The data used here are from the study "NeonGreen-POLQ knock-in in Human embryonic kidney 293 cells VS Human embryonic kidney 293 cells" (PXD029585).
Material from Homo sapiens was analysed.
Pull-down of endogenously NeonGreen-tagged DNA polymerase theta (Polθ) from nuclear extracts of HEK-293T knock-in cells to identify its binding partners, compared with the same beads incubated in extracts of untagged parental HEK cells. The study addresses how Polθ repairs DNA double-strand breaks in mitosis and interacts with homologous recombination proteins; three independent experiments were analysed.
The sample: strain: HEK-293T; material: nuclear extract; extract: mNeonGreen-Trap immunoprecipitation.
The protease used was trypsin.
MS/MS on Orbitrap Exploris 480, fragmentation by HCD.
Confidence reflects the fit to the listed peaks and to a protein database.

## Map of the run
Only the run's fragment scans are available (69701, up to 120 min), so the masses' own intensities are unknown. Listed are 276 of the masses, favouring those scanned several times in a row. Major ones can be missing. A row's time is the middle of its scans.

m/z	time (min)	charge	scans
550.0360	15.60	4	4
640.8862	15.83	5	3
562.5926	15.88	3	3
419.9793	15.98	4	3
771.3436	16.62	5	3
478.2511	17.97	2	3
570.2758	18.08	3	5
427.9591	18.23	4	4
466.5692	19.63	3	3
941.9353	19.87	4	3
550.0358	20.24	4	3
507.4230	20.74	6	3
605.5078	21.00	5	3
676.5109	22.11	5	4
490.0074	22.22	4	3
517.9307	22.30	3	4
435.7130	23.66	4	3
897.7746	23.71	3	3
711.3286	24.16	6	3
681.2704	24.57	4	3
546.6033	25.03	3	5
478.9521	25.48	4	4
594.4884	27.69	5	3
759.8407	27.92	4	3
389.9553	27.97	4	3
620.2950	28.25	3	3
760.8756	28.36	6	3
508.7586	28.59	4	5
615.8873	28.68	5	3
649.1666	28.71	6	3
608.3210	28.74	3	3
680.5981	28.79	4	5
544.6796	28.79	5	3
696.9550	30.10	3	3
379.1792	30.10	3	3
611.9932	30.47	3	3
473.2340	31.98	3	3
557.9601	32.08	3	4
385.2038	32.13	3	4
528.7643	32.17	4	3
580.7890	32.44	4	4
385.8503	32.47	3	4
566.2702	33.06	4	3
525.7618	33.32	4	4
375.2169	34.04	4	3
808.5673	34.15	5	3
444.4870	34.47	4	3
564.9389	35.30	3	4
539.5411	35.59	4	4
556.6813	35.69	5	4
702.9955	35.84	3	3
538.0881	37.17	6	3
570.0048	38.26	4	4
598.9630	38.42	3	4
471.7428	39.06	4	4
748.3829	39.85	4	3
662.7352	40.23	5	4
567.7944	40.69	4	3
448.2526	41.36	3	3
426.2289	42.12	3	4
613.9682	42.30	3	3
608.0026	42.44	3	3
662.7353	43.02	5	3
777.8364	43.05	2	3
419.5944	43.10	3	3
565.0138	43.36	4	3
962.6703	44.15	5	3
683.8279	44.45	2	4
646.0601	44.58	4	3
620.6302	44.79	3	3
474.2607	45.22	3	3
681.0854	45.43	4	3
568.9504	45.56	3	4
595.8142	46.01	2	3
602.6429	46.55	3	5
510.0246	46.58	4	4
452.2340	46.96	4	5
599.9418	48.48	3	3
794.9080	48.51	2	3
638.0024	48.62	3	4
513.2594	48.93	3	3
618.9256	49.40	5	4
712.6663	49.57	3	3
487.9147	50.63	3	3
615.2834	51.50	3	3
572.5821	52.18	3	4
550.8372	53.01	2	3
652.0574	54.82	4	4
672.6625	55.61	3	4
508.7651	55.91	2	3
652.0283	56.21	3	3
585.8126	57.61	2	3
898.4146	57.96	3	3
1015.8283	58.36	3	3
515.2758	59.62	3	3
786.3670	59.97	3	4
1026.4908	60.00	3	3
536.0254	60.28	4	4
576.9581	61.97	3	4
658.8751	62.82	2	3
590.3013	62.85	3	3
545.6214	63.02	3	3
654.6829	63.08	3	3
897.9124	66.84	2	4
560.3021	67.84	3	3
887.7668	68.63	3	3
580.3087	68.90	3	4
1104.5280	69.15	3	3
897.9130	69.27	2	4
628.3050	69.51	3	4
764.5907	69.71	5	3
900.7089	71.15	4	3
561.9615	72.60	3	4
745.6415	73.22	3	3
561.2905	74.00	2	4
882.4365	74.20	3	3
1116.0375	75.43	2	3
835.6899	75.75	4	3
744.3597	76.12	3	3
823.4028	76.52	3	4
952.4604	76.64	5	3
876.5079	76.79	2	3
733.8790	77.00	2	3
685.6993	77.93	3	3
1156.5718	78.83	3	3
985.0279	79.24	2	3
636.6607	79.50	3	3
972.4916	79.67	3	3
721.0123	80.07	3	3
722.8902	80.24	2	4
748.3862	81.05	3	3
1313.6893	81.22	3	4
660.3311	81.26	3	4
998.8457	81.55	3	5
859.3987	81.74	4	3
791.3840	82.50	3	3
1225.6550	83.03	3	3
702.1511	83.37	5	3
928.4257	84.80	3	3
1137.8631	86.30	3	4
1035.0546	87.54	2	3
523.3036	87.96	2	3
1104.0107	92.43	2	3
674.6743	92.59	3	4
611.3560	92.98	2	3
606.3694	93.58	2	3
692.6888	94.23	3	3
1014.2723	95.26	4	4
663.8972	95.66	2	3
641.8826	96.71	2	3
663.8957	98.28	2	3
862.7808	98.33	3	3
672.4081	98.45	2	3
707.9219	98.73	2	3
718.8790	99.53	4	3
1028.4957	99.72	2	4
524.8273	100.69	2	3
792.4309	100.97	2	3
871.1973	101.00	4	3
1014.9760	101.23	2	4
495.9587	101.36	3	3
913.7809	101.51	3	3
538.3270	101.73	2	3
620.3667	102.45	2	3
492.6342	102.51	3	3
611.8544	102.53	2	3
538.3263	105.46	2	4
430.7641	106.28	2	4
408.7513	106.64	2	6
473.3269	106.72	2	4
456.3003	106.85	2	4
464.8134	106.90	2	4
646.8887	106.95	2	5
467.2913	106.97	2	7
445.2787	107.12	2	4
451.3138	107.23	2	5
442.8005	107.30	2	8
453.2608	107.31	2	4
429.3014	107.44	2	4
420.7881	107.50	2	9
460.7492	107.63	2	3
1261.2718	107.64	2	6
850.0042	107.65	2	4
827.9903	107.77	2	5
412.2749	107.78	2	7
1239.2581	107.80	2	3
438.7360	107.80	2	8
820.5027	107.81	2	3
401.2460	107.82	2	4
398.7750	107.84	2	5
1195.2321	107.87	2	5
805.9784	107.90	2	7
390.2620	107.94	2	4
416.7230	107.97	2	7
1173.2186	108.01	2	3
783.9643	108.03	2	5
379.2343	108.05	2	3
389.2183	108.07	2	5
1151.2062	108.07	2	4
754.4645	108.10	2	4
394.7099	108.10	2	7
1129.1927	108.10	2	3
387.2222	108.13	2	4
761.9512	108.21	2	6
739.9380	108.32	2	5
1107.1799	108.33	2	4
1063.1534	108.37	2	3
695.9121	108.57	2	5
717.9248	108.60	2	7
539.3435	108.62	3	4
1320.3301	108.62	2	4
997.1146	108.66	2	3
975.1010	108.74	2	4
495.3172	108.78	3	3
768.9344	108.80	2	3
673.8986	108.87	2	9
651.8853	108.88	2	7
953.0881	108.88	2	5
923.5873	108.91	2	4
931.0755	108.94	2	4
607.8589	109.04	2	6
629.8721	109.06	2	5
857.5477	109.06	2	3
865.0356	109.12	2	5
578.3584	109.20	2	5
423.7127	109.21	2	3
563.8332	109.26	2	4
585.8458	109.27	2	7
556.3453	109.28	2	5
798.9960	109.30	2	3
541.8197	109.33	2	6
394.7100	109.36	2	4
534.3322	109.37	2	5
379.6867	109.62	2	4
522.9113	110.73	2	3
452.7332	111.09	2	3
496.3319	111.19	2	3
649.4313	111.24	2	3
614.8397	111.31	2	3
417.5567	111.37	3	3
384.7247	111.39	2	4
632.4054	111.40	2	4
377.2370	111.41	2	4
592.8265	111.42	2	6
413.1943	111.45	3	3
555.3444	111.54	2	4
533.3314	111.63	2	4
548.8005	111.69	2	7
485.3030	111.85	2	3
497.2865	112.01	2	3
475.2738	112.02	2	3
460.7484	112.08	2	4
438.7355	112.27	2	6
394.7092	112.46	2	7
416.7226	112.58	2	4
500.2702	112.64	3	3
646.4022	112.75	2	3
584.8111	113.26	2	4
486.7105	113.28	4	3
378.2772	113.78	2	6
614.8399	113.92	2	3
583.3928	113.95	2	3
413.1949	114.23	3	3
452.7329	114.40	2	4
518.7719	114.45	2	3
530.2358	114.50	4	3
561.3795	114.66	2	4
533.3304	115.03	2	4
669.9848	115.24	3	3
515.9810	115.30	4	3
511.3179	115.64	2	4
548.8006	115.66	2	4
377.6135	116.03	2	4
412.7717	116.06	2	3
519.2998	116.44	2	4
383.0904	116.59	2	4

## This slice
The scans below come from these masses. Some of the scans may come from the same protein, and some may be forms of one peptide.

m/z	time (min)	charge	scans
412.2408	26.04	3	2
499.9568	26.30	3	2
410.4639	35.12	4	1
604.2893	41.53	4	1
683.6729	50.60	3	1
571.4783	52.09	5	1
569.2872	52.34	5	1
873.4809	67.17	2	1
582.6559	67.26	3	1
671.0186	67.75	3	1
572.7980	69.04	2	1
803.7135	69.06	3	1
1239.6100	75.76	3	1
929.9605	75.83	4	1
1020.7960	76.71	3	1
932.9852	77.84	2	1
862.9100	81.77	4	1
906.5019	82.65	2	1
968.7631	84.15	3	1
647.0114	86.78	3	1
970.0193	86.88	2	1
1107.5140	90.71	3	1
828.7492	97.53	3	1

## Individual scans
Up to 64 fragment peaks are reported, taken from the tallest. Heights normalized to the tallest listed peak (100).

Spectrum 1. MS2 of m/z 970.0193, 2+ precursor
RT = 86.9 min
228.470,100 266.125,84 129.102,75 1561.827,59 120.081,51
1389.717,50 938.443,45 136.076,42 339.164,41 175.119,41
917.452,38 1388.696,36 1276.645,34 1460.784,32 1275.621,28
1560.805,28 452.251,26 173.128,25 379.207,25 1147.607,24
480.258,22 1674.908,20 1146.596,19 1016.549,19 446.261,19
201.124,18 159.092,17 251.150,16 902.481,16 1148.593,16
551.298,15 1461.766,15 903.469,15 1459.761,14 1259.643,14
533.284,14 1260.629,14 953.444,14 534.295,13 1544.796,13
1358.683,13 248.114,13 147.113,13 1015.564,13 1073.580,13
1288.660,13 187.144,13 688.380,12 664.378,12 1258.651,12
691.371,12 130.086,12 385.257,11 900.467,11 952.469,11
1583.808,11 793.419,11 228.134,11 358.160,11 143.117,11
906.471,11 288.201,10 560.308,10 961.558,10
Annotated peaks: 266.125 b3 | 120.081 Imm-F | 175.119 y1 | 1560.805 y14 | 379.207 b4 | 1147.607 y10 M+1 | 480.258 b5 | 1146.596 y10 | 902.481 y8 | 551.298 b6 | 1459.761 y13 | 533.284 b6-H2O | 248.114 b3-H2O | 1015.564 y9 | 664.378 b7 | 793.419 b8 | 288.201 y2
Possible identities:
#1 GAHLTALEMLTAFASHIR: firm, 99%
From: Large ribosomal subunit protein mL53 (MRPL53, Q96EL3)

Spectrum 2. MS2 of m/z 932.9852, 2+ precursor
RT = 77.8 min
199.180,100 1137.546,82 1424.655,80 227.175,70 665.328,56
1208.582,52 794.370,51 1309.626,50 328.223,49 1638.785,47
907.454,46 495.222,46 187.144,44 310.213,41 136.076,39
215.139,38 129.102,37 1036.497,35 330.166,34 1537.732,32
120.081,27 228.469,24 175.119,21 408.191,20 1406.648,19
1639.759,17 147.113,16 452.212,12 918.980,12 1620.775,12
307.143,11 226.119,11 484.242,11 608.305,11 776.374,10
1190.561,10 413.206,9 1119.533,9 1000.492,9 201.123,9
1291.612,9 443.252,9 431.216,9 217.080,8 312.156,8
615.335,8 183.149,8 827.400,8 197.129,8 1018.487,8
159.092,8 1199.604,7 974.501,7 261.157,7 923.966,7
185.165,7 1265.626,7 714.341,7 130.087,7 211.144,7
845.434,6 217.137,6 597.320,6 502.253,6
Annotated peaks: 199.180 a2 | 1137.546 y11 | 1424.655 y14 | 227.175 b2 | 665.328 y7 | 1208.582 y12 | 794.370 y8 | 1309.626 y13 | 328.223 b3 | 1638.785 y16 | 907.454 y9 | 495.222 y5 | 187.144 internal IT-CO | 310.213 b3-H2O | 215.139 internal IT | 129.102 y1-H2O | 1036.497 y10 | 330.166 internal TLD | 1537.732 y15 | 408.191 y4 | 1406.648 y14-H2O | 147.113 y1 | 1620.775 y16-H2O | 307.143 y3 | 608.305 y6 | 1190.561 y12-H2O | 1119.533 y11-H2O | 201.123 internal LS | 1291.612 y13-H2O | 443.252 internal ITLD | 431.216 internal TLDT | 217.080 internal DT | 312.156 internal TLD-H2O | 197.129 internal IT-H2O | 1018.487 y10-H2O | 130.087 y1-NH3
Possible identities:
#1 IITLDTATEIEGLSTGCK: firm, 99%
From: Transcriptional regulator Kaiso (ZBTB33, Q86T24)

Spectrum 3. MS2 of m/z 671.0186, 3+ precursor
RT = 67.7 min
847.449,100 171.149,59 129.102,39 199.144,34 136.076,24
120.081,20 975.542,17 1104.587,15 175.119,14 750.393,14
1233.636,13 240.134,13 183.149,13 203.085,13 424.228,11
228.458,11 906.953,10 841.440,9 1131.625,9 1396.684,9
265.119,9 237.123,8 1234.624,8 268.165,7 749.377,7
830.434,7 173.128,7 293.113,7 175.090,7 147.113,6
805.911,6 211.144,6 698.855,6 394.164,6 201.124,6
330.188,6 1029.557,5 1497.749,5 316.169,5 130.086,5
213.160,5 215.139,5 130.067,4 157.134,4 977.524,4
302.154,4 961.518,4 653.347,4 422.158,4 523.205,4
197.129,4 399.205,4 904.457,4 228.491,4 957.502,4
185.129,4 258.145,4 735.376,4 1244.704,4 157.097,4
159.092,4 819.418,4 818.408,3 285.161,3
Annotated peaks: 847.449 y7 | 171.149 a2 | 199.144 b2 | 136.076 Imm-Y | 975.542 y8 | 1104.587 y9 | 175.119 y1 | 750.393 y6 | 1233.636 y10 | 240.134 internal EK-H2O | 203.085 internal MA | 424.228 y7^2+ | 906.953 y15^2+ | 841.440 y14^2+ | 1396.684 y11 | 265.119 internal TY | 237.123 internal TY-CO | 749.377 y12^2+ | 830.434 y7-NH3 | 293.113 internal YE | 175.090 internal MA-CO | 805.911 y13^2+ | 698.855 y11^2+ | 394.164 internal TYE | 330.188 b3 | 1497.749 y12 | 316.169 internal MAL | 215.139 internal LT | 157.134 internal AL-CO | 302.154 internal VMA | 653.347 y5 | 422.158 internal YEE | 523.205 internal TYEE | 197.129 internal LT-H2O | 185.129 internal AL | 258.145 internal EK
Possible identities:
#1 VVMALTYEEKPPYAMLR: firm, 99%
From: Serine/threonine-protein kinase VRK3 (VRK3, Q8IV63)

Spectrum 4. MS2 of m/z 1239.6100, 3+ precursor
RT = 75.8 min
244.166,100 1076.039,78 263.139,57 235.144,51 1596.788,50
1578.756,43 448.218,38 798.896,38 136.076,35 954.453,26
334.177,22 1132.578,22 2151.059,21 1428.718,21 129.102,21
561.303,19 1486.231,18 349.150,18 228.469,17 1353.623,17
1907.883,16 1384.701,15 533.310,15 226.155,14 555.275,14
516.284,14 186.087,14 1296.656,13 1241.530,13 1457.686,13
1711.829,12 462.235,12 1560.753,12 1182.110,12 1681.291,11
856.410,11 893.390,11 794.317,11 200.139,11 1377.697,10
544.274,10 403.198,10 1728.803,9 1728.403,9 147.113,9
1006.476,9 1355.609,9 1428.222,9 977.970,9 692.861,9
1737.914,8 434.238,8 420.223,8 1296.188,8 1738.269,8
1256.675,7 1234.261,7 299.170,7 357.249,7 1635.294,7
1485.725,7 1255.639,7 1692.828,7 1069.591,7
Annotated peaks: 244.166 y2 | 1076.039 y19^2+ | 263.139 b2 | 235.144 a2 | 1596.788 y14 | 1578.756 y28^2+ | 448.218 b4 | 798.896 y14^2+ | 136.076 Imm-Y | 334.177 b3 | 1132.578 y20^2+ | 2151.059 y19 | 1428.718 y25^2+ M+1 | 129.102 y1-H2O | 561.303 b5 | 1486.231 y26^2+ M+1 | 349.150 internal YAN | 1384.701 y12 | 533.310 a5 | 226.155 y2-H2O | 555.275 internal PVKDD | 186.087 internal AN | 1241.530 b11 | 1711.829 y15 | 462.235 internal YANI | 1182.110 y21^2+ | 856.410 y15^2+ | 1377.697 y24^2+ | 544.274 b5-NH3 | 1728.803 b31-NH3^2+ | 147.113 y1 | 1428.222 y25^2+ | 977.970 y17^2+ | 692.861 y12^2+ | 420.223 a4 | 299.170 internal ANI | 357.249 y3 | 1635.294 y29^2+ | 1485.725 y26^2+ | 1069.591 y9
Possible identities:
#1 VYANIGEDTYDIVIPVKDDPDEGEARLENEIPK: firm, 99%
From: Transcriptional regulator Kaiso (ZBTB33, Q86T24)

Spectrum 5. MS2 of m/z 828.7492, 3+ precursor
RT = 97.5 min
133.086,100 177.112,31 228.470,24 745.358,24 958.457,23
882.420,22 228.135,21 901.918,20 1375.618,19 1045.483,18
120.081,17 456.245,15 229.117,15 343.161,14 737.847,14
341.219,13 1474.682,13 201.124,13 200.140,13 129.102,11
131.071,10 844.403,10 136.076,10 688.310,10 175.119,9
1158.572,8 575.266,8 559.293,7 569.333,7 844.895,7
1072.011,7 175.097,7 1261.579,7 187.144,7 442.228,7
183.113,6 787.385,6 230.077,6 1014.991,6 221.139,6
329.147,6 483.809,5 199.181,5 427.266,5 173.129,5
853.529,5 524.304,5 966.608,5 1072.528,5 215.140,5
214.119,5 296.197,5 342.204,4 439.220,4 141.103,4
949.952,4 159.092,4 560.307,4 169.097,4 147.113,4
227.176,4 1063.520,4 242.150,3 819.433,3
Annotated peaks: 745.358 y7 | 958.457 y17^2+ | 882.420 y8 | 228.135 internal IN | 901.918 y16^2+ | 1375.618 y12 | 1045.483 y9 | 456.245 b4 | 229.117 b2 | 343.161 internal DIN | 737.847 y13^2+ | 341.219 internal INL | 1474.682 y13 | 201.124 a2 | 200.140 internal IN-CO | 844.403 y15^2+ | 136.076 Imm-Y | 688.310 y12^2+ | 175.119 y1 | 1158.572 y10 | 559.293 y5 | 569.333 b5 | 1072.011 y19^2+ | 1261.579 y11 | 442.228 internal LDNV | 787.385 y14^2+ | 230.077 internal DN | 1014.991 y18^2+ | 329.147 internal DNV | 199.181 internal LL-CO | 214.119 internal NV | 342.204 b3 | 439.220 b4-NH3 | 949.952 y17-NH3^2+ | 227.176 internal LL | 1063.520 y19-NH3^2+
Possible identities:
#1 LDINLLDNVVNCLYHGEGAQQR: firm, 99%
From: Exportin-1 (XPO1, O14980)

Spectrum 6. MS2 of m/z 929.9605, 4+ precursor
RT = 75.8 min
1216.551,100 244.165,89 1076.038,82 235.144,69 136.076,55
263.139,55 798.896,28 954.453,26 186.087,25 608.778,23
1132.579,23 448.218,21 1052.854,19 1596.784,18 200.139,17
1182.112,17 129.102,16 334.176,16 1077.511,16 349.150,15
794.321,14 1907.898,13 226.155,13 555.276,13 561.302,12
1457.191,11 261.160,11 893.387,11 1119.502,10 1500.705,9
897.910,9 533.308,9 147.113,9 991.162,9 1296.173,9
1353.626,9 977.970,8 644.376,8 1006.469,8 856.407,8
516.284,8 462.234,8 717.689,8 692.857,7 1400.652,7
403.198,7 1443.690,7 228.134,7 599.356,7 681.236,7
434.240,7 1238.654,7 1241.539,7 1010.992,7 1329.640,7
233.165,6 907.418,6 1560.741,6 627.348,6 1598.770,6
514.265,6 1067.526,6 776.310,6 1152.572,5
Same neutral mass as scan 4, at another charge and at about the same time. Shared peaks include that scan's y12^2+, y14, y14^2+, y15^2+, y17^2+, y19^2+, y20^2+ and y21^2+.
Annotated peaks: 244.165 y2 | 1076.038 y19^2+ | 235.144 a2 | 136.076 Imm-Y | 263.139 b2 | 798.896 y14^2+ | 186.087 internal AN | 1132.579 y20^2+ | 448.218 b4 | 1052.854 y28^3+ | 1596.784 y14 | 200.139 internal NI-CO | 1182.112 y21^2+ | 129.102 y1-H2O | 334.176 b3 | 349.150 internal YAN | 226.155 y2-H2O | 555.276 internal PVKDD | 561.302 b5 | 533.308 a5 | 147.113 y1 | 1296.173 y23^2+ | 977.970 y17^2+ | 856.407 y15^2+ | 462.234 internal YANI | 717.689 y19^3+ | 692.857 y12^2+ | 228.134 internal NI | 1238.654 y22^2+ | 1241.539 b11 | 1067.526 y19-NH3^2+
Possible identities:
#1 VYANIGEDTYDIVIPVKDDPDEGEARLENEIPK: good, 90%
From: Transcriptional regulator Kaiso (ZBTB33, Q86T24)

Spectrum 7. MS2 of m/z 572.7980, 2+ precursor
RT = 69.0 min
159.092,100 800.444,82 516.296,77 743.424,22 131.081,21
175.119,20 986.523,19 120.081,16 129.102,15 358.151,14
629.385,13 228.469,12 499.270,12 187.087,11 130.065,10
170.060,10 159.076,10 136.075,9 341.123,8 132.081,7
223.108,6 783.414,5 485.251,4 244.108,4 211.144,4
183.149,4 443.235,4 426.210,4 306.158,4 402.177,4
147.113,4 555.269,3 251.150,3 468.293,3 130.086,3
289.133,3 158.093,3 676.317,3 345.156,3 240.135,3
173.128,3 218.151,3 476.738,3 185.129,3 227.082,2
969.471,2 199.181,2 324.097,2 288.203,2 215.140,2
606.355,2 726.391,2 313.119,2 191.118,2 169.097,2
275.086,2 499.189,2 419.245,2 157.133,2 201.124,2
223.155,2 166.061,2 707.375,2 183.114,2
Annotated peaks: no assignments
Possible identities: none found

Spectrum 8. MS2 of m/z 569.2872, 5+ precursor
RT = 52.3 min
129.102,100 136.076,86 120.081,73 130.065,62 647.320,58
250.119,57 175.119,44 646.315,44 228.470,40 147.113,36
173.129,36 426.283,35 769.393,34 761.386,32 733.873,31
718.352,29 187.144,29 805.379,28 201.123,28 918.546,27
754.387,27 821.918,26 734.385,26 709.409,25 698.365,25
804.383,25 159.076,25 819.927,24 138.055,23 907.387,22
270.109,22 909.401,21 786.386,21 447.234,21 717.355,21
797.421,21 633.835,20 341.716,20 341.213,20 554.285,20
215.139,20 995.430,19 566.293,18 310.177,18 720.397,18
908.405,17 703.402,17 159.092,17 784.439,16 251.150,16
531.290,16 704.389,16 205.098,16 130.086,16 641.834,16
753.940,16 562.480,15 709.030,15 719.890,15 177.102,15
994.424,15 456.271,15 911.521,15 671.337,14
Annotated peaks: 129.102 y1-H2O | 136.076 Imm-Y | 120.081 Imm-F | 250.119 a2 | 147.113 y1 | 769.393 y13^2+ | 733.873 y12^2+ | 754.387 y19^3+ | 698.365 y11^2+ | 819.927 y14^2+ | 447.234 y3 | 633.835 y10^2+ | 310.177 y2 | 130.086 y1-NH3
Possible identities:
#1 NYGFVHIEDKTAAEDAIRNLHHYK as its M+1 isotope: good, 85%
#2 none of these: speculative, 15%
From: RNA-binding protein 4 (RBM4, Q9BWF3) (or a close relative)

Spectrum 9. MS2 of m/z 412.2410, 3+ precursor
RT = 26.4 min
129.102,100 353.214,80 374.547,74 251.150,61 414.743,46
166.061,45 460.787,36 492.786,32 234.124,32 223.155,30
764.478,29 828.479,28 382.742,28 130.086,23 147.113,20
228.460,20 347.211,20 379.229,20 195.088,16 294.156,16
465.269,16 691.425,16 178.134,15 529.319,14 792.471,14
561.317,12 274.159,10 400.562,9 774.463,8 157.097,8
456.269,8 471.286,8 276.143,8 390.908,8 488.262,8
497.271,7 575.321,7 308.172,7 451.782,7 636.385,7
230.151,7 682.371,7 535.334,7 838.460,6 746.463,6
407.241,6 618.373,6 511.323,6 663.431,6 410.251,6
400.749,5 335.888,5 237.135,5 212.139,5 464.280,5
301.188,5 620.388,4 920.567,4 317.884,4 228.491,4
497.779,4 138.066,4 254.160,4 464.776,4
Annotated peaks: 129.102 y1-H2O | 374.547 y10^3+ | 251.150 b2 | 414.743 y7^2+ | 460.787 y9-CH4SO^2+ | 492.786 y9^2+ | 223.155 a2 | 764.478 y7-CH4SO | 828.479 y7 | 382.742 y7-CH4SO^2+ | 130.086 y1-NH3 | 147.113 y1 | 379.229 b7^2+ | 294.156 internal HGV | 529.319 y10-CH4SO^2+ | 561.317 y10^2+ | 471.286 b9^2+ | 390.908 parent-CH4SO^3+ | 575.321 y5 | 308.172 b3 | 230.151 y2-CH4SO | 682.371 internal PRPLAM(+15.99) | 535.334 internal PRPLA | 407.241 b4 | 511.323 y5-CH4SO | 410.251 internal GVPR | 464.280 y8^2+ | 301.188 y3-CH4SO | 920.567 y9-CH4SO
Possible identities:
#1 LHGVPRPLAM(+15.99)K: firm, 99%
From: Transcription factor GATA-6 (GATA6, Q92908) (or a close relative)

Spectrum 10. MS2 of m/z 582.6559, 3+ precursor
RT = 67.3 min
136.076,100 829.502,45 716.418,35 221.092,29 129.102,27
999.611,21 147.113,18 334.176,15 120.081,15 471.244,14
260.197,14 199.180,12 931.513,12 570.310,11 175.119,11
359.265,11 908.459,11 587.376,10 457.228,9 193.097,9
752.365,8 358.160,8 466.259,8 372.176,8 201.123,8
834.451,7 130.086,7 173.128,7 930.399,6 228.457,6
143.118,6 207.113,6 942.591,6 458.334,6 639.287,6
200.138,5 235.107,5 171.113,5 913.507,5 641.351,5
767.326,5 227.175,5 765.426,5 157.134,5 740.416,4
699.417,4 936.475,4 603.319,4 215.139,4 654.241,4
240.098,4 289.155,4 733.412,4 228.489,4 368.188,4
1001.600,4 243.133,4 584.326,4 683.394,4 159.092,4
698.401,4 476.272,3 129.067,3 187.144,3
Annotated peaks: 129.102 y1-H2O | 147.113 y1 | 931.513 y9 | 466.259 y9^2+ | 201.123 b2 | 834.451 y8 | 130.086 y1-NH3 | 173.128 a2 | 913.507 y9-H2O | 733.412 y7 | 476.272 y4
Possible identities:
#1 VTTSLEALPTGTVLTDK: good, 90%
From: Serine/threonine-protein kinase VRK3 (VRK3, Q8IV63)
Probably mixed in: YGIIEEVVIK [z=2] - 221.092 b2 | 260.197 y2 | 334.176 b3 | 359.265 y3 | 458.334 y4 | 587.376 y5 | 716.418 y6 | 829.502 y7 | 942.591 y8 | 999.611 y9

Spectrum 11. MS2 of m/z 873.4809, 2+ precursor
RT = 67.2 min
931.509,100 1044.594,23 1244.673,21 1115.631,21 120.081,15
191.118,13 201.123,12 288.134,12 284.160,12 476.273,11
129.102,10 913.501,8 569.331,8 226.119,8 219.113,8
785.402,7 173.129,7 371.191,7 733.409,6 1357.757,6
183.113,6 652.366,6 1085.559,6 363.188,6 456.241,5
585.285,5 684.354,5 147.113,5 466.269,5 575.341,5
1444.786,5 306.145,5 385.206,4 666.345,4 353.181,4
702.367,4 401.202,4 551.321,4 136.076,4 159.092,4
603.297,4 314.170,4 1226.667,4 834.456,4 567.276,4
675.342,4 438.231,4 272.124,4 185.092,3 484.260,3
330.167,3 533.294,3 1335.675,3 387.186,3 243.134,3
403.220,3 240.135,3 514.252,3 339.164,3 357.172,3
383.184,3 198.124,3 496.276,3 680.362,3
Same neutral mass as scan 10, in a different charge state and at about the same time. Recurring here: that scan's b2, y1, y4, y7, y8 and y9.
Annotated peaks: 931.509 y9 | 1044.594 y10 | 1244.673 y12 | 1115.631 y11 | 201.123 b2 | 284.160 b3-H2O | 476.273 y4 | 129.102 y1-H2O | 913.501 y9-H2O | 569.331 internal PTGTVL | 173.129 a2 | 371.191 b4-H2O | 733.409 y7 | 1357.757 y13 | 183.113 b2-H2O | 363.188 y3 | 684.354 b7-H2O | 147.113 y1 | 575.341 y5 | 1444.786 y14 | 702.367 b7 | 401.202 internal SLEA | 314.170 internal LEA | 1226.667 y12-H2O | 834.456 y8 | 330.167 internal SLE | 243.134 internal LE | 403.220 internal TTSL
Possible identities:
#1 VTTSLEALPTGTVLTDK: firm, 99%
From: Serine/threonine-protein kinase VRK3 (VRK3, Q8IV63)
Probably mixed in: TPKPVEPAASDLEPFTPTDQSVTPEAIAQGGQSK [z=4] - 652.366 b6 | 675.342 y7 | 1085.559 y11 | 1335.675 b13

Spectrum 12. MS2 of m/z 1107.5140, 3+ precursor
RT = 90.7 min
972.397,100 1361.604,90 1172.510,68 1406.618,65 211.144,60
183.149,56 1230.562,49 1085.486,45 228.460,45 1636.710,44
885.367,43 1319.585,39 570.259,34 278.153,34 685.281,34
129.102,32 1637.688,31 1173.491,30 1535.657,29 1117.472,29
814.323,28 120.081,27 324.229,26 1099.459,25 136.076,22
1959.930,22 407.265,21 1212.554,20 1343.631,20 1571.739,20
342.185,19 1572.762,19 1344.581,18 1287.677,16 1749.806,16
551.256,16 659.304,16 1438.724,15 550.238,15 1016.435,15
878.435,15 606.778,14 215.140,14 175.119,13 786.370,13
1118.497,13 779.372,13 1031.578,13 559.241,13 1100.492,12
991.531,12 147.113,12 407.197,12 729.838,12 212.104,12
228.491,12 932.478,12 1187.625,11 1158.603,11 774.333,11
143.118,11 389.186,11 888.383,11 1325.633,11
Annotated peaks: 972.397 y8 | 1361.604 b13 | 1172.510 y10 | 1406.618 y12 | 211.144 internal PI | 183.149 internal PI-CO | 1230.562 b12 | 1085.486 y9 | 1636.710 y14 | 885.367 y7 | 1319.585 y11 | 570.259 y4 | 278.153 y2 | 685.281 y5 | 129.102 y1-H2O | 1535.657 y13 | 1117.472 b11 | 814.323 y6 | 120.081 Imm-F | 324.229 internal PII | 1099.459 b11-H2O | 136.076 Imm-Y | 1959.930 y17 | 1212.554 b12-H2O | 1571.739 b15 | 342.185 internal IMP | 1344.581 b13-NH3 | 1749.806 y15 | 659.304 b6 | 550.238 b11-H2O^2+ | 1016.435 b10 | 606.778 b12-H2O^2+ | 215.140 internal TI | 786.370 b15^2+ | 559.241 b11^2+ | 147.113 y1 | 407.197 y3 | 729.838 b14^2+ | 774.333 b7 | 389.186 y3-H2O | 888.383 b8
Possible identities:
#1 SKDEAQDNGATIMPIITESFSLSAEDYEMK: firm, 99%
From: Transcriptional regulator Kaiso (ZBTB33, Q86T24)

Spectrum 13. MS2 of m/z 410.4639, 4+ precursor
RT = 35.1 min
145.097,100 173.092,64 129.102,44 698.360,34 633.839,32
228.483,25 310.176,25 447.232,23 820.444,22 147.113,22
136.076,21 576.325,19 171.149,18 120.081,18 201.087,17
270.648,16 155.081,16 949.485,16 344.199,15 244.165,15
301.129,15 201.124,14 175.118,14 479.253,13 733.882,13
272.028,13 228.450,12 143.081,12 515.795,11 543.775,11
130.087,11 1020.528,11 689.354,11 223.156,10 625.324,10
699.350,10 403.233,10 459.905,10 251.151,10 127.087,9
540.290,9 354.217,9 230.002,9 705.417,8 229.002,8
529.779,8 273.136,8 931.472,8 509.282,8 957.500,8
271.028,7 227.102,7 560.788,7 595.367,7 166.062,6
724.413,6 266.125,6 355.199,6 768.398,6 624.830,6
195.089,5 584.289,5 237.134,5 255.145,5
Annotated peaks: 145.097 a2 | 173.092 b2 | 129.102 y1-H2O | 698.360 y11^2+ | 633.839 y10^2+ | 310.176 y2 | 447.232 y3 | 147.113 y1 | 136.076 Imm-Y | 576.325 y9^2+ | 201.087 internal AE | 155.081 b2-H2O | 301.129 internal HY | 733.882 y12^2+ | 143.081 internal AA | 130.087 y1-NH3 | 689.354 y11-H2O^2+ | 223.156 internal LH-CO | 625.324 y10-NH3^2+ | 251.151 internal LH | 273.136 internal HY-CO | 624.830 y10-H2O^2+ | 584.289 y4
Possible identities:
#1 TAAEDAIRNLHHYK: firm, 99%
From: RNA-binding protein 4 (RBM4, Q9BWF3) (or a close relative)

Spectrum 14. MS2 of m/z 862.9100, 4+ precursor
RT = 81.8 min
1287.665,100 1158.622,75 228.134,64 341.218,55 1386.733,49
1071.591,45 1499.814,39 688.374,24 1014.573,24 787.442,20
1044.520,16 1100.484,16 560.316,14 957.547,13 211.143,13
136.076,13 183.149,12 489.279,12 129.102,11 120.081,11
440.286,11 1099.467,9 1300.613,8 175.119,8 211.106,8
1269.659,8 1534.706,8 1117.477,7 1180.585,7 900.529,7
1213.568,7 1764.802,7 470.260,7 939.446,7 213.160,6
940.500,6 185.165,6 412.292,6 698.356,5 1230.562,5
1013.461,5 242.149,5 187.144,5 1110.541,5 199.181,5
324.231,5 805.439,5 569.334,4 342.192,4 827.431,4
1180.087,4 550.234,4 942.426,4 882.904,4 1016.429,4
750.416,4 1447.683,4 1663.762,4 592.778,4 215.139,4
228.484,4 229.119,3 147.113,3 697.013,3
Compared with scan 12, the neutral mass is about 128.09 Da heavier. Shared peaks include that scan's b10, b11, b12 and y1. Moved by the same mass: that scan's y4 to 698.356 (y5 here), y6 to 942.426 (y7 here), y7 to 1013.461 (y8 here), y8 to 1100.484 (y9 here), y9 to 1213.568 (y10 here).
Annotated peaks: 1044.520 y18^2+ | 1100.484 y9 | 136.076 Imm-Y | 129.102 y1-H2O | 120.081 Imm-F | 1099.467 b11-H2O | 1300.613 y11 | 1534.706 y13 | 1117.477 b11 | 1213.568 y10 | 1764.802 y15 | 939.446 y16^2+ | 698.356 y5 | 1230.562 b12 | 1013.461 y8 | 550.234 b11-H2O^2+ | 942.426 y7 | 882.904 y15^2+ | 1016.429 b10 | 1447.683 y12 | 1663.762 y14 | 147.113 y1
Possible identities:
#1 SKDEAQDNGATIMPIITESFSLSAEDYEMKK: firm, 99%
From: Transcriptional regulator Kaiso (ZBTB33, Q86T24)

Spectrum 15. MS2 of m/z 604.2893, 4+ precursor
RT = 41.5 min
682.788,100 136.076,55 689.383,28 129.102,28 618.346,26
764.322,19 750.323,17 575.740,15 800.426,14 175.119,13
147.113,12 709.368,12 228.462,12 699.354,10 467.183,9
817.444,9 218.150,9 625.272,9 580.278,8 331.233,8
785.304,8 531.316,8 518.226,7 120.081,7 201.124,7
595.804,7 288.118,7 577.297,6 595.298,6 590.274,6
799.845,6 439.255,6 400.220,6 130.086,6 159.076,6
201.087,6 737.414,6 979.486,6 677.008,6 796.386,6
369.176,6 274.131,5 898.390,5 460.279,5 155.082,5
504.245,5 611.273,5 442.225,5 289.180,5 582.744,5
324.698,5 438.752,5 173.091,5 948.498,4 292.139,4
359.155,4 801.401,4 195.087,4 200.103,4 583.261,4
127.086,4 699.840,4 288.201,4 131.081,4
Annotated peaks: no assignments
Possible identities: none found

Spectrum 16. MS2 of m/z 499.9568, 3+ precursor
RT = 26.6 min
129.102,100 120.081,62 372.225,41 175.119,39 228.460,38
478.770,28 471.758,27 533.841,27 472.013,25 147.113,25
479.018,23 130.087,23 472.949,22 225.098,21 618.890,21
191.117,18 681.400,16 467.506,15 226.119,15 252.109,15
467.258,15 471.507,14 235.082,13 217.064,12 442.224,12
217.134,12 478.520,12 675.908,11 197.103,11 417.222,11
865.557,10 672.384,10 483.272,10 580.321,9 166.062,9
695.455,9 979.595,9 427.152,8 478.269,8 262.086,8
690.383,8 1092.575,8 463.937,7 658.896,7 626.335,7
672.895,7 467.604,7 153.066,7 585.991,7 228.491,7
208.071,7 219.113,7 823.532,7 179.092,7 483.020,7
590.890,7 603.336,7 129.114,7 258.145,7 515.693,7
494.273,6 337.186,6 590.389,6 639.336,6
Annotated peaks: 129.102 y1-H2O | 372.225 y3 | 533.841 y9^2+ | 147.113 y1 | 130.087 y1-NH3 | 618.890 y11^2+ | 675.908 y12^2+ | 262.086 b2 | 823.532 y7 | 590.890 y10^2+ M+1 | 603.336 b11-H2O^2+ | 129.114 Imm-R | 258.145 y2-NH3 | 494.273 parent-NH3^3+ | 590.389 y10^2+
Possible identities:
#1 M(+15.99)NGLSRPLIKPQK: firm, 99%
From: Transcription factor GATA-6 (GATA6, Q92908)

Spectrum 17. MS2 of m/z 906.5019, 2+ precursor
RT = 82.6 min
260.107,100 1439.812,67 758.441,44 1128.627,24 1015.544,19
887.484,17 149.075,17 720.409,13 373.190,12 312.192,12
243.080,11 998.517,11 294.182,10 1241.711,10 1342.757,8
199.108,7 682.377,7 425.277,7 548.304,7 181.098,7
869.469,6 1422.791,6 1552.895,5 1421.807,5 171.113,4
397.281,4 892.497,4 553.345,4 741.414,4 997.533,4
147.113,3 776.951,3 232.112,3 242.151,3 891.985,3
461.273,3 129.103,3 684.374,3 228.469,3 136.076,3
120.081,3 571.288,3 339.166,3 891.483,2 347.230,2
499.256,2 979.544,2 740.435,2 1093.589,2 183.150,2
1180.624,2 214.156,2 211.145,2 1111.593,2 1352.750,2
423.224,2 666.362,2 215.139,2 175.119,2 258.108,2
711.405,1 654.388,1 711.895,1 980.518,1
Annotated peaks: 260.107 b2 | 1439.812 y13 | 758.441 y7 | 1128.627 y10 | 1015.544 y9 | 887.484 y8 | 720.409 y13^2+ | 373.190 b3 | 312.192 internal IPT | 243.080 b2-NH3 | 998.517 y9-NH3 | 294.182 internal IPT-H2O | 1241.711 y11 | 1342.757 y12 | 199.108 internal PT | 682.377 internal PTLLQE | 425.277 internal IPTL | 548.304 y5 | 181.098 internal PT-H2O | 869.469 y8-H2O | 1422.791 y13-NH3 | 1552.895 y14 | 1421.807 y13-H2O | 171.113 internal PT-CO | 741.414 y7-NH3 | 997.533 y9-H2O | 147.113 y1 | 776.951 y14^2+ | 232.112 a2 | 242.151 internal QI | 461.273 y4 | 129.103 y1-H2O | 684.374 b6 | 571.288 b5 | 347.230 y3 | 740.435 y7-H2O | 183.150 internal IP-CO | 214.156 internal QI-CO | 211.145 internal IP | 1111.593 y10-NH3 | 666.362 b6-H2O | 215.139 internal TL | 258.108 internal QE | 711.405 y13-H2O^2+ | 711.895 y13-NH3^2+
Possible identities:
#1 MQIPTLLQEPLSNSLK: firm, 99%
From: Transcriptional regulator Kaiso (ZBTB33, Q86T24)

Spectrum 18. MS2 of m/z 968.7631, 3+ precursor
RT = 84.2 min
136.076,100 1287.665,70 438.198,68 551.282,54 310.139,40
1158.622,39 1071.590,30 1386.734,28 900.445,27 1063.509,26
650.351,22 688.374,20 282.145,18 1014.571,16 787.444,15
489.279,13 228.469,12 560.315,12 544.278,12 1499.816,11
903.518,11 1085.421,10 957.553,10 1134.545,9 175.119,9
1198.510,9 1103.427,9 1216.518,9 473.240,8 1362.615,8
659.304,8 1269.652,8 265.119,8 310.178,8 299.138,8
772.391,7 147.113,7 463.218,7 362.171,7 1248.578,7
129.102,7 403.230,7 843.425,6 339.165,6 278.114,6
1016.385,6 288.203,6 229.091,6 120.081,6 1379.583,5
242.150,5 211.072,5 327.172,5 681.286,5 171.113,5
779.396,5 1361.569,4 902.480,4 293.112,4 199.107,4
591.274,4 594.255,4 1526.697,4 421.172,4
Annotated peaks: 136.076 Imm-Y | 900.445 y8 | 1063.509 y9 | 544.278 y4 | 1085.421 b10-H2O | 1134.545 y10 | 1198.510 b11-H2O | 1103.427 b10 | 1216.518 b11 | 473.240 y3 | 1362.615 y12 | 659.304 y5 | 310.178 y2 | 772.391 y6 | 147.113 y1 | 463.218 b4 | 362.171 b3 | 1248.578 y11 | 129.102 y1-H2O | 843.425 y7 | 1379.583 b12 | 242.150 internal GAL | 681.286 b6 | 171.113 a2 | 1361.569 b12-H2O | 199.107 b2 | 594.255 b5
Possible identities:
#1 TPYTMSYGDSLYYNNAYGALDAYYK: firm, 99%
From: RNA-binding protein 4 (RBM4, Q9BWF3)

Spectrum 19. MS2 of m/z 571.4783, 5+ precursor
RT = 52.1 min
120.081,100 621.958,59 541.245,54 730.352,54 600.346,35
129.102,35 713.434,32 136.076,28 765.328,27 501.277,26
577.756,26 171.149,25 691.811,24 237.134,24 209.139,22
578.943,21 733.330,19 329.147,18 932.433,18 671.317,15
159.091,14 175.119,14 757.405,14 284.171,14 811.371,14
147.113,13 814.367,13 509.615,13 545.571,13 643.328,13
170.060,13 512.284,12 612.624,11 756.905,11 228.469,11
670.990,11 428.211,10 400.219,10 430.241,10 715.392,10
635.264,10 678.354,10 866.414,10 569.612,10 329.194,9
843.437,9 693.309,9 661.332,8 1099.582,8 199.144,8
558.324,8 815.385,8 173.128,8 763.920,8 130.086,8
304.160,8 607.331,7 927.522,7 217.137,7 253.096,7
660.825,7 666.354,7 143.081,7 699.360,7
Annotated peaks: 120.081 Imm-F | 621.958 b17^3+ | 541.245 b15^3+ | 730.352 y6 | 129.102 y1-H2O | 136.076 Imm-Y | 237.134 b2 | 209.139 a2 | 578.943 b16^3+ | 932.433 b17^2+ | 284.171 y2 | 811.371 b15^2+ | 147.113 y1 | 643.328 y5 | 512.284 y4 | 843.437 y7 | 661.332 b12^2+ M+1 | 130.086 y1-NH3 | 660.825 b12^2+
Possible identities:
#1 HVAYVEGSRSPHEGDLEFISMDLHK: good, 90%
From: Serine/threonine-protein kinase VRK3 (VRK3, Q8IV63)

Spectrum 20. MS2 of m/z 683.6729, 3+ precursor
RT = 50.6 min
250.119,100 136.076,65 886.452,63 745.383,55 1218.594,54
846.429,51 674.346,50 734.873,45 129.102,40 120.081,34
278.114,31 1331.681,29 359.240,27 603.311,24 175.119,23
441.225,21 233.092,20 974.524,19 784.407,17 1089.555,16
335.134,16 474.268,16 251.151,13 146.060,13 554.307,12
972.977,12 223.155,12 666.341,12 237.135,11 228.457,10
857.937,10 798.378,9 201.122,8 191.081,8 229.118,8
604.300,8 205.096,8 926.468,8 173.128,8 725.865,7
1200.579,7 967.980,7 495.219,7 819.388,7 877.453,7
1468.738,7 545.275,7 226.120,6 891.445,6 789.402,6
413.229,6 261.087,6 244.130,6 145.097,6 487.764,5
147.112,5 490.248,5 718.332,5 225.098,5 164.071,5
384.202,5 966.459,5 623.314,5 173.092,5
Annotated peaks: 250.119 a2 | 136.076 Imm-Y | 886.452 y16^2+ | 745.383 y7 | 1218.594 y11 | 846.429 y8 | 674.346 y6 | 734.873 y13^2+ | 120.081 Imm-F | 278.114 b2 | 1331.681 y12 | 359.240 y3 | 603.311 y5 | 175.119 y1 | 441.225 internal GFVH | 974.524 y9 | 784.407 y14^2+ | 1089.555 y10 | 335.134 b3 | 474.268 y4 | 251.151 internal HI | 223.155 internal HI-CO | 666.341 y12^2+ | 237.135 internal VH | 857.937 y15^2+ | 205.096 internal GF | 725.865 y13-H2O^2+ | 1200.579 y11-H2O | 967.980 y17^2+ | 495.219 internal HIED | 877.453 y16-H2O^2+ | 1468.738 y13 | 545.275 y10^2+ | 261.087 b2-NH3 | 244.130 internal DK | 145.097 internal TA-CO | 487.764 y9^2+ | 718.332 b6 | 384.202 internal FVH | 173.092 internal TA
Possible identities:
#1 NYGFVHIEDKTAAEDAIR: firm, 99%
From: RNA-binding protein 4 (RBM4, Q9BWF3) (or a close relative)

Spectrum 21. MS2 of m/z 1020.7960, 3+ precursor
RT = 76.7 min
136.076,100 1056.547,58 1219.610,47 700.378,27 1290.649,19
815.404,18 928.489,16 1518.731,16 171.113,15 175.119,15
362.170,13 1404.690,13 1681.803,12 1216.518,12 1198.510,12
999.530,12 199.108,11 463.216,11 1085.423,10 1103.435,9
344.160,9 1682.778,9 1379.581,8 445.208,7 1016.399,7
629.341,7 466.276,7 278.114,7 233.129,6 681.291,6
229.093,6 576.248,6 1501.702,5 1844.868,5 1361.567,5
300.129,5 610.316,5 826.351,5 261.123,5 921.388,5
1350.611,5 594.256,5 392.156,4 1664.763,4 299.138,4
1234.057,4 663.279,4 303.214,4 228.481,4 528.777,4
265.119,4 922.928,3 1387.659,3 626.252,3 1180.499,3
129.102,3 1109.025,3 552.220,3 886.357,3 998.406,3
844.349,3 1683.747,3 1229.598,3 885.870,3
Compared with scan 18, the neutral mass is about 156.10 Da heavier. The peaks in common include scan 18's b2, b3, b4, b5, b6, b10, b11 and b12. Moved by the same mass: that scan's y1 to 303.214 (y2 here), y2 to 466.276 (y3 here), y3 to 629.341 (y4 here), y4 to 700.378 (y5 here), y5 to 815.404 (y6 here).
Annotated peaks: 136.076 Imm-Y | 1056.547 y9 | 1219.610 y10 | 700.378 y5 | 1290.649 y11 | 815.404 y6 | 928.489 y7 | 1518.731 y13 | 171.113 a2 | 175.119 y1 | 362.170 b3 | 1404.690 y12 | 1681.803 y14 | 1216.518 b11 | 1198.510 b11-H2O | 999.530 y8 | 199.108 b2 | 463.216 b4 | 1085.423 b10-H2O | 1103.435 b10 | 344.160 b3-H2O | 1379.581 b12 | 445.208 b4-H2O | 1016.399 b9 | 629.341 y4 | 466.276 y3 | 278.114 internal YN | 233.129 internal PY-CO | 681.291 b6 | 229.093 internal NN | 576.248 b5-H2O | 1501.702 y13-NH3 | 1844.868 y15 | 1361.567 b12-H2O | 300.129 internal NNA | 826.351 b7-H2O | 261.123 internal PY | 594.256 b5 | 392.156 internal YNN | 1664.763 y14-NH3 | 1234.057 y21^2+ | 663.279 b6-H2O | 303.214 y2 | 528.777 y9^2+ | 265.119 internal YT | 922.928 y15^2+ | 1387.659 y12-NH3 | 1109.025 y19^2+ | 844.349 b7
Possible identities:
#1 TPYTMSYGDSLYYNNAYGALDAYYKR: good, 90%
#2 PTYTMSYGDSLYYNNAYGALDAYYKR: speculative, 5%
From: RNA-binding protein 4 (RBM4, Q9BWF3)

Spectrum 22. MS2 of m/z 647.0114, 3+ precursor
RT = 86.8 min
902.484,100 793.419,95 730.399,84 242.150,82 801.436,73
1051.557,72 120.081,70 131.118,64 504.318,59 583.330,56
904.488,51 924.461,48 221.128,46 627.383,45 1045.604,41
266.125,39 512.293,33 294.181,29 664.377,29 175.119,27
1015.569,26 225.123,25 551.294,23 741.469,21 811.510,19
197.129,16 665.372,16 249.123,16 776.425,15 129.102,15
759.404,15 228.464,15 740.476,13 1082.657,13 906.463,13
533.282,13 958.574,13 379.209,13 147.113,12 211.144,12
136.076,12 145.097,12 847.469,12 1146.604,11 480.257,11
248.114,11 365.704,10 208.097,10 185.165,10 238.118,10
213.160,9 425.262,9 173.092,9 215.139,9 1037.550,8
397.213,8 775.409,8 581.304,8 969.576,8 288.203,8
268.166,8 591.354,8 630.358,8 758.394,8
Same neutral mass as scan 1, at another charge and at about the same time. Recurring here: that scan's b6, b7, b8, y1, y2, y8, y9 and y10.
Annotated peaks: 902.484 y8 | 793.419 b8 | 730.399 y6 | 801.436 y7 | 120.081 Imm-F | 583.330 y5 | 924.461 b9 | 266.125 b3 | 512.293 y4 | 664.377 b7 | 175.119 y1 | 1015.569 y9 | 551.294 b6 | 197.129 internal LT-H2O | 533.282 b6-H2O | 379.209 b4 | 145.097 internal TA-CO | 1146.604 y10 | 480.257 b5 | 248.114 b3-H2O | 365.704 y6^2+ | 425.262 y3 | 173.092 internal TA | 215.139 internal LT | 1037.550 b10 | 397.213 b8^2+ | 775.409 b8-H2O | 288.203 y2
Possible identities:
#1 GAHLTALEMLTAFASHIR: firm, 99%
From: Large ribosomal subunit protein mL53 (MRPL53, Q96EL3)

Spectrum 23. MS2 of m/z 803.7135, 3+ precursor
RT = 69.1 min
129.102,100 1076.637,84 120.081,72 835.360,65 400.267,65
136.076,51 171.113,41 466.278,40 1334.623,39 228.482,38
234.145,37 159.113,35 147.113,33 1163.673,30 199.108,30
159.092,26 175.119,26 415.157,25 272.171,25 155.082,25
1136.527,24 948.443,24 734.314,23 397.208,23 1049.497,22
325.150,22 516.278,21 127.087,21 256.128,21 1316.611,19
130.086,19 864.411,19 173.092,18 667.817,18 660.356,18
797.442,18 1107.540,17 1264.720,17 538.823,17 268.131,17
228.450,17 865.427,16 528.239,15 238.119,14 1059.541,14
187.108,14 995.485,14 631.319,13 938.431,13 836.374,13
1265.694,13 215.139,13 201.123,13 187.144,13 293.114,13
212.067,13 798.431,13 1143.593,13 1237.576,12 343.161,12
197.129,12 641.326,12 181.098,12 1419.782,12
Annotated peaks: 129.102 y1-H2O | 835.360 y8 | 136.076 Imm-Y | 1334.623 y13 | 147.113 y1 | 415.157 b4 | 1136.527 y11 | 948.443 y9 | 734.314 y7 | 1049.497 y10 | 516.278 y5 | 1316.611 y13-H2O | 130.086 y1-NH3 | 667.817 y13^2+ | 528.239 b5 | 212.067 b2-H2O | 1237.576 y12 | 641.326 b6
Possible identities:
#1 DNQGILYEAAPTSTLTCDSGPQK: firm, 99%
From: Serine/threonine-protein kinase VRK3 (VRK3, Q8IV63)

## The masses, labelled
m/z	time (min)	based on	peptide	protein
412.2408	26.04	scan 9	LHGVPRPLAM(+15.99)K	GATA6 (or a close relative)
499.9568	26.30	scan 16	M(+15.99)NGLSRPLIKPQK	GATA6
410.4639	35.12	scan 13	TAAEDAIRNLHHYK	RBM4 (or a close relative)
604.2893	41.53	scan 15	unknown	-
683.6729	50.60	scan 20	NYGFVHIEDKTAAEDAIR	RBM4 (or a close relative)
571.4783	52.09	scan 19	HVAYVEGSRSPHEGDLEFISMDLHK	VRK3
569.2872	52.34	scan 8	NYGFVHIEDKTAAEDAIRNLHHYK as its M+1 isotope	RBM4 (or a close relative)
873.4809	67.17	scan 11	VTTSLEALPTGTVLTDK	VRK3
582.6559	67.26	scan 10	VTTSLEALPTGTVLTDK	VRK3
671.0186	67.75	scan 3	VVMALTYEEKPPYAMLR	VRK3
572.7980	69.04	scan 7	unknown	-
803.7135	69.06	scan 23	DNQGILYEAAPTSTLTCDSGPQK	VRK3
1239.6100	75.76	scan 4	VYANIGEDTYDIVIPVKDDPDEGEARLENEIPK	ZBTB33
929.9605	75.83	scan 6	VYANIGEDTYDIVIPVKDDPDEGEARLENEIPK	ZBTB33
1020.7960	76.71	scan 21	TPYTMSYGDSLYYNNAYGALDAYYKR	RBM4
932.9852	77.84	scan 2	IITLDTATEIEGLSTGCK	ZBTB33
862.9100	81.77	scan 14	SKDEAQDNGATIMPIITESFSLSAEDYEMKK	ZBTB33
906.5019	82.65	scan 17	MQIPTLLQEPLSNSLK	ZBTB33
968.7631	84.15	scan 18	TPYTMSYGDSLYYNNAYGALDAYYK	RBM4
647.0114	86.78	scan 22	GAHLTALEMLTAFASHIR	MRPL53
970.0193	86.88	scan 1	GAHLTALEMLTAFASHIR	MRPL53
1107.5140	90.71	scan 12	SKDEAQDNGATIMPIITESFSLSAEDYEMK	ZBTB33
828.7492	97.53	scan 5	LDINLLDNVVNCLYHGEGAQQR	XPO1

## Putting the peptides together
- Scans 2, 4, 6, 12, 14 and 17: 5 peptides of Transcriptional regulator Kaiso (ZBTB33, Q86T24). These scans cover residues 152-182, 375-390 and 415-465 of its 672 residues.
- Scans 3, 10, 11, 19 and 23: 4 peptides of Serine/threonine-protein kinase VRK3 (VRK3, Q8IV63). These scans cover residues 145-161, 175-197, 339-363 and 434-450 of its 474 residues.
- Scans 8, 13, 18, 20 and 21: 5 peptides of RNA-binding protein 4 (RBM4, Q9BWF3). These scans cover residues 36-59 and 199-224 of its 364 residues. 3 of the peptides could also come from a close relative.
- Scans 9 and 16: 2 peptides of Transcription factor GATA-6 (GATA6, Q92908). These scans cover residues 420-432 and 474-484 of its 595 residues. 1 of the peptides could also come from a close relative.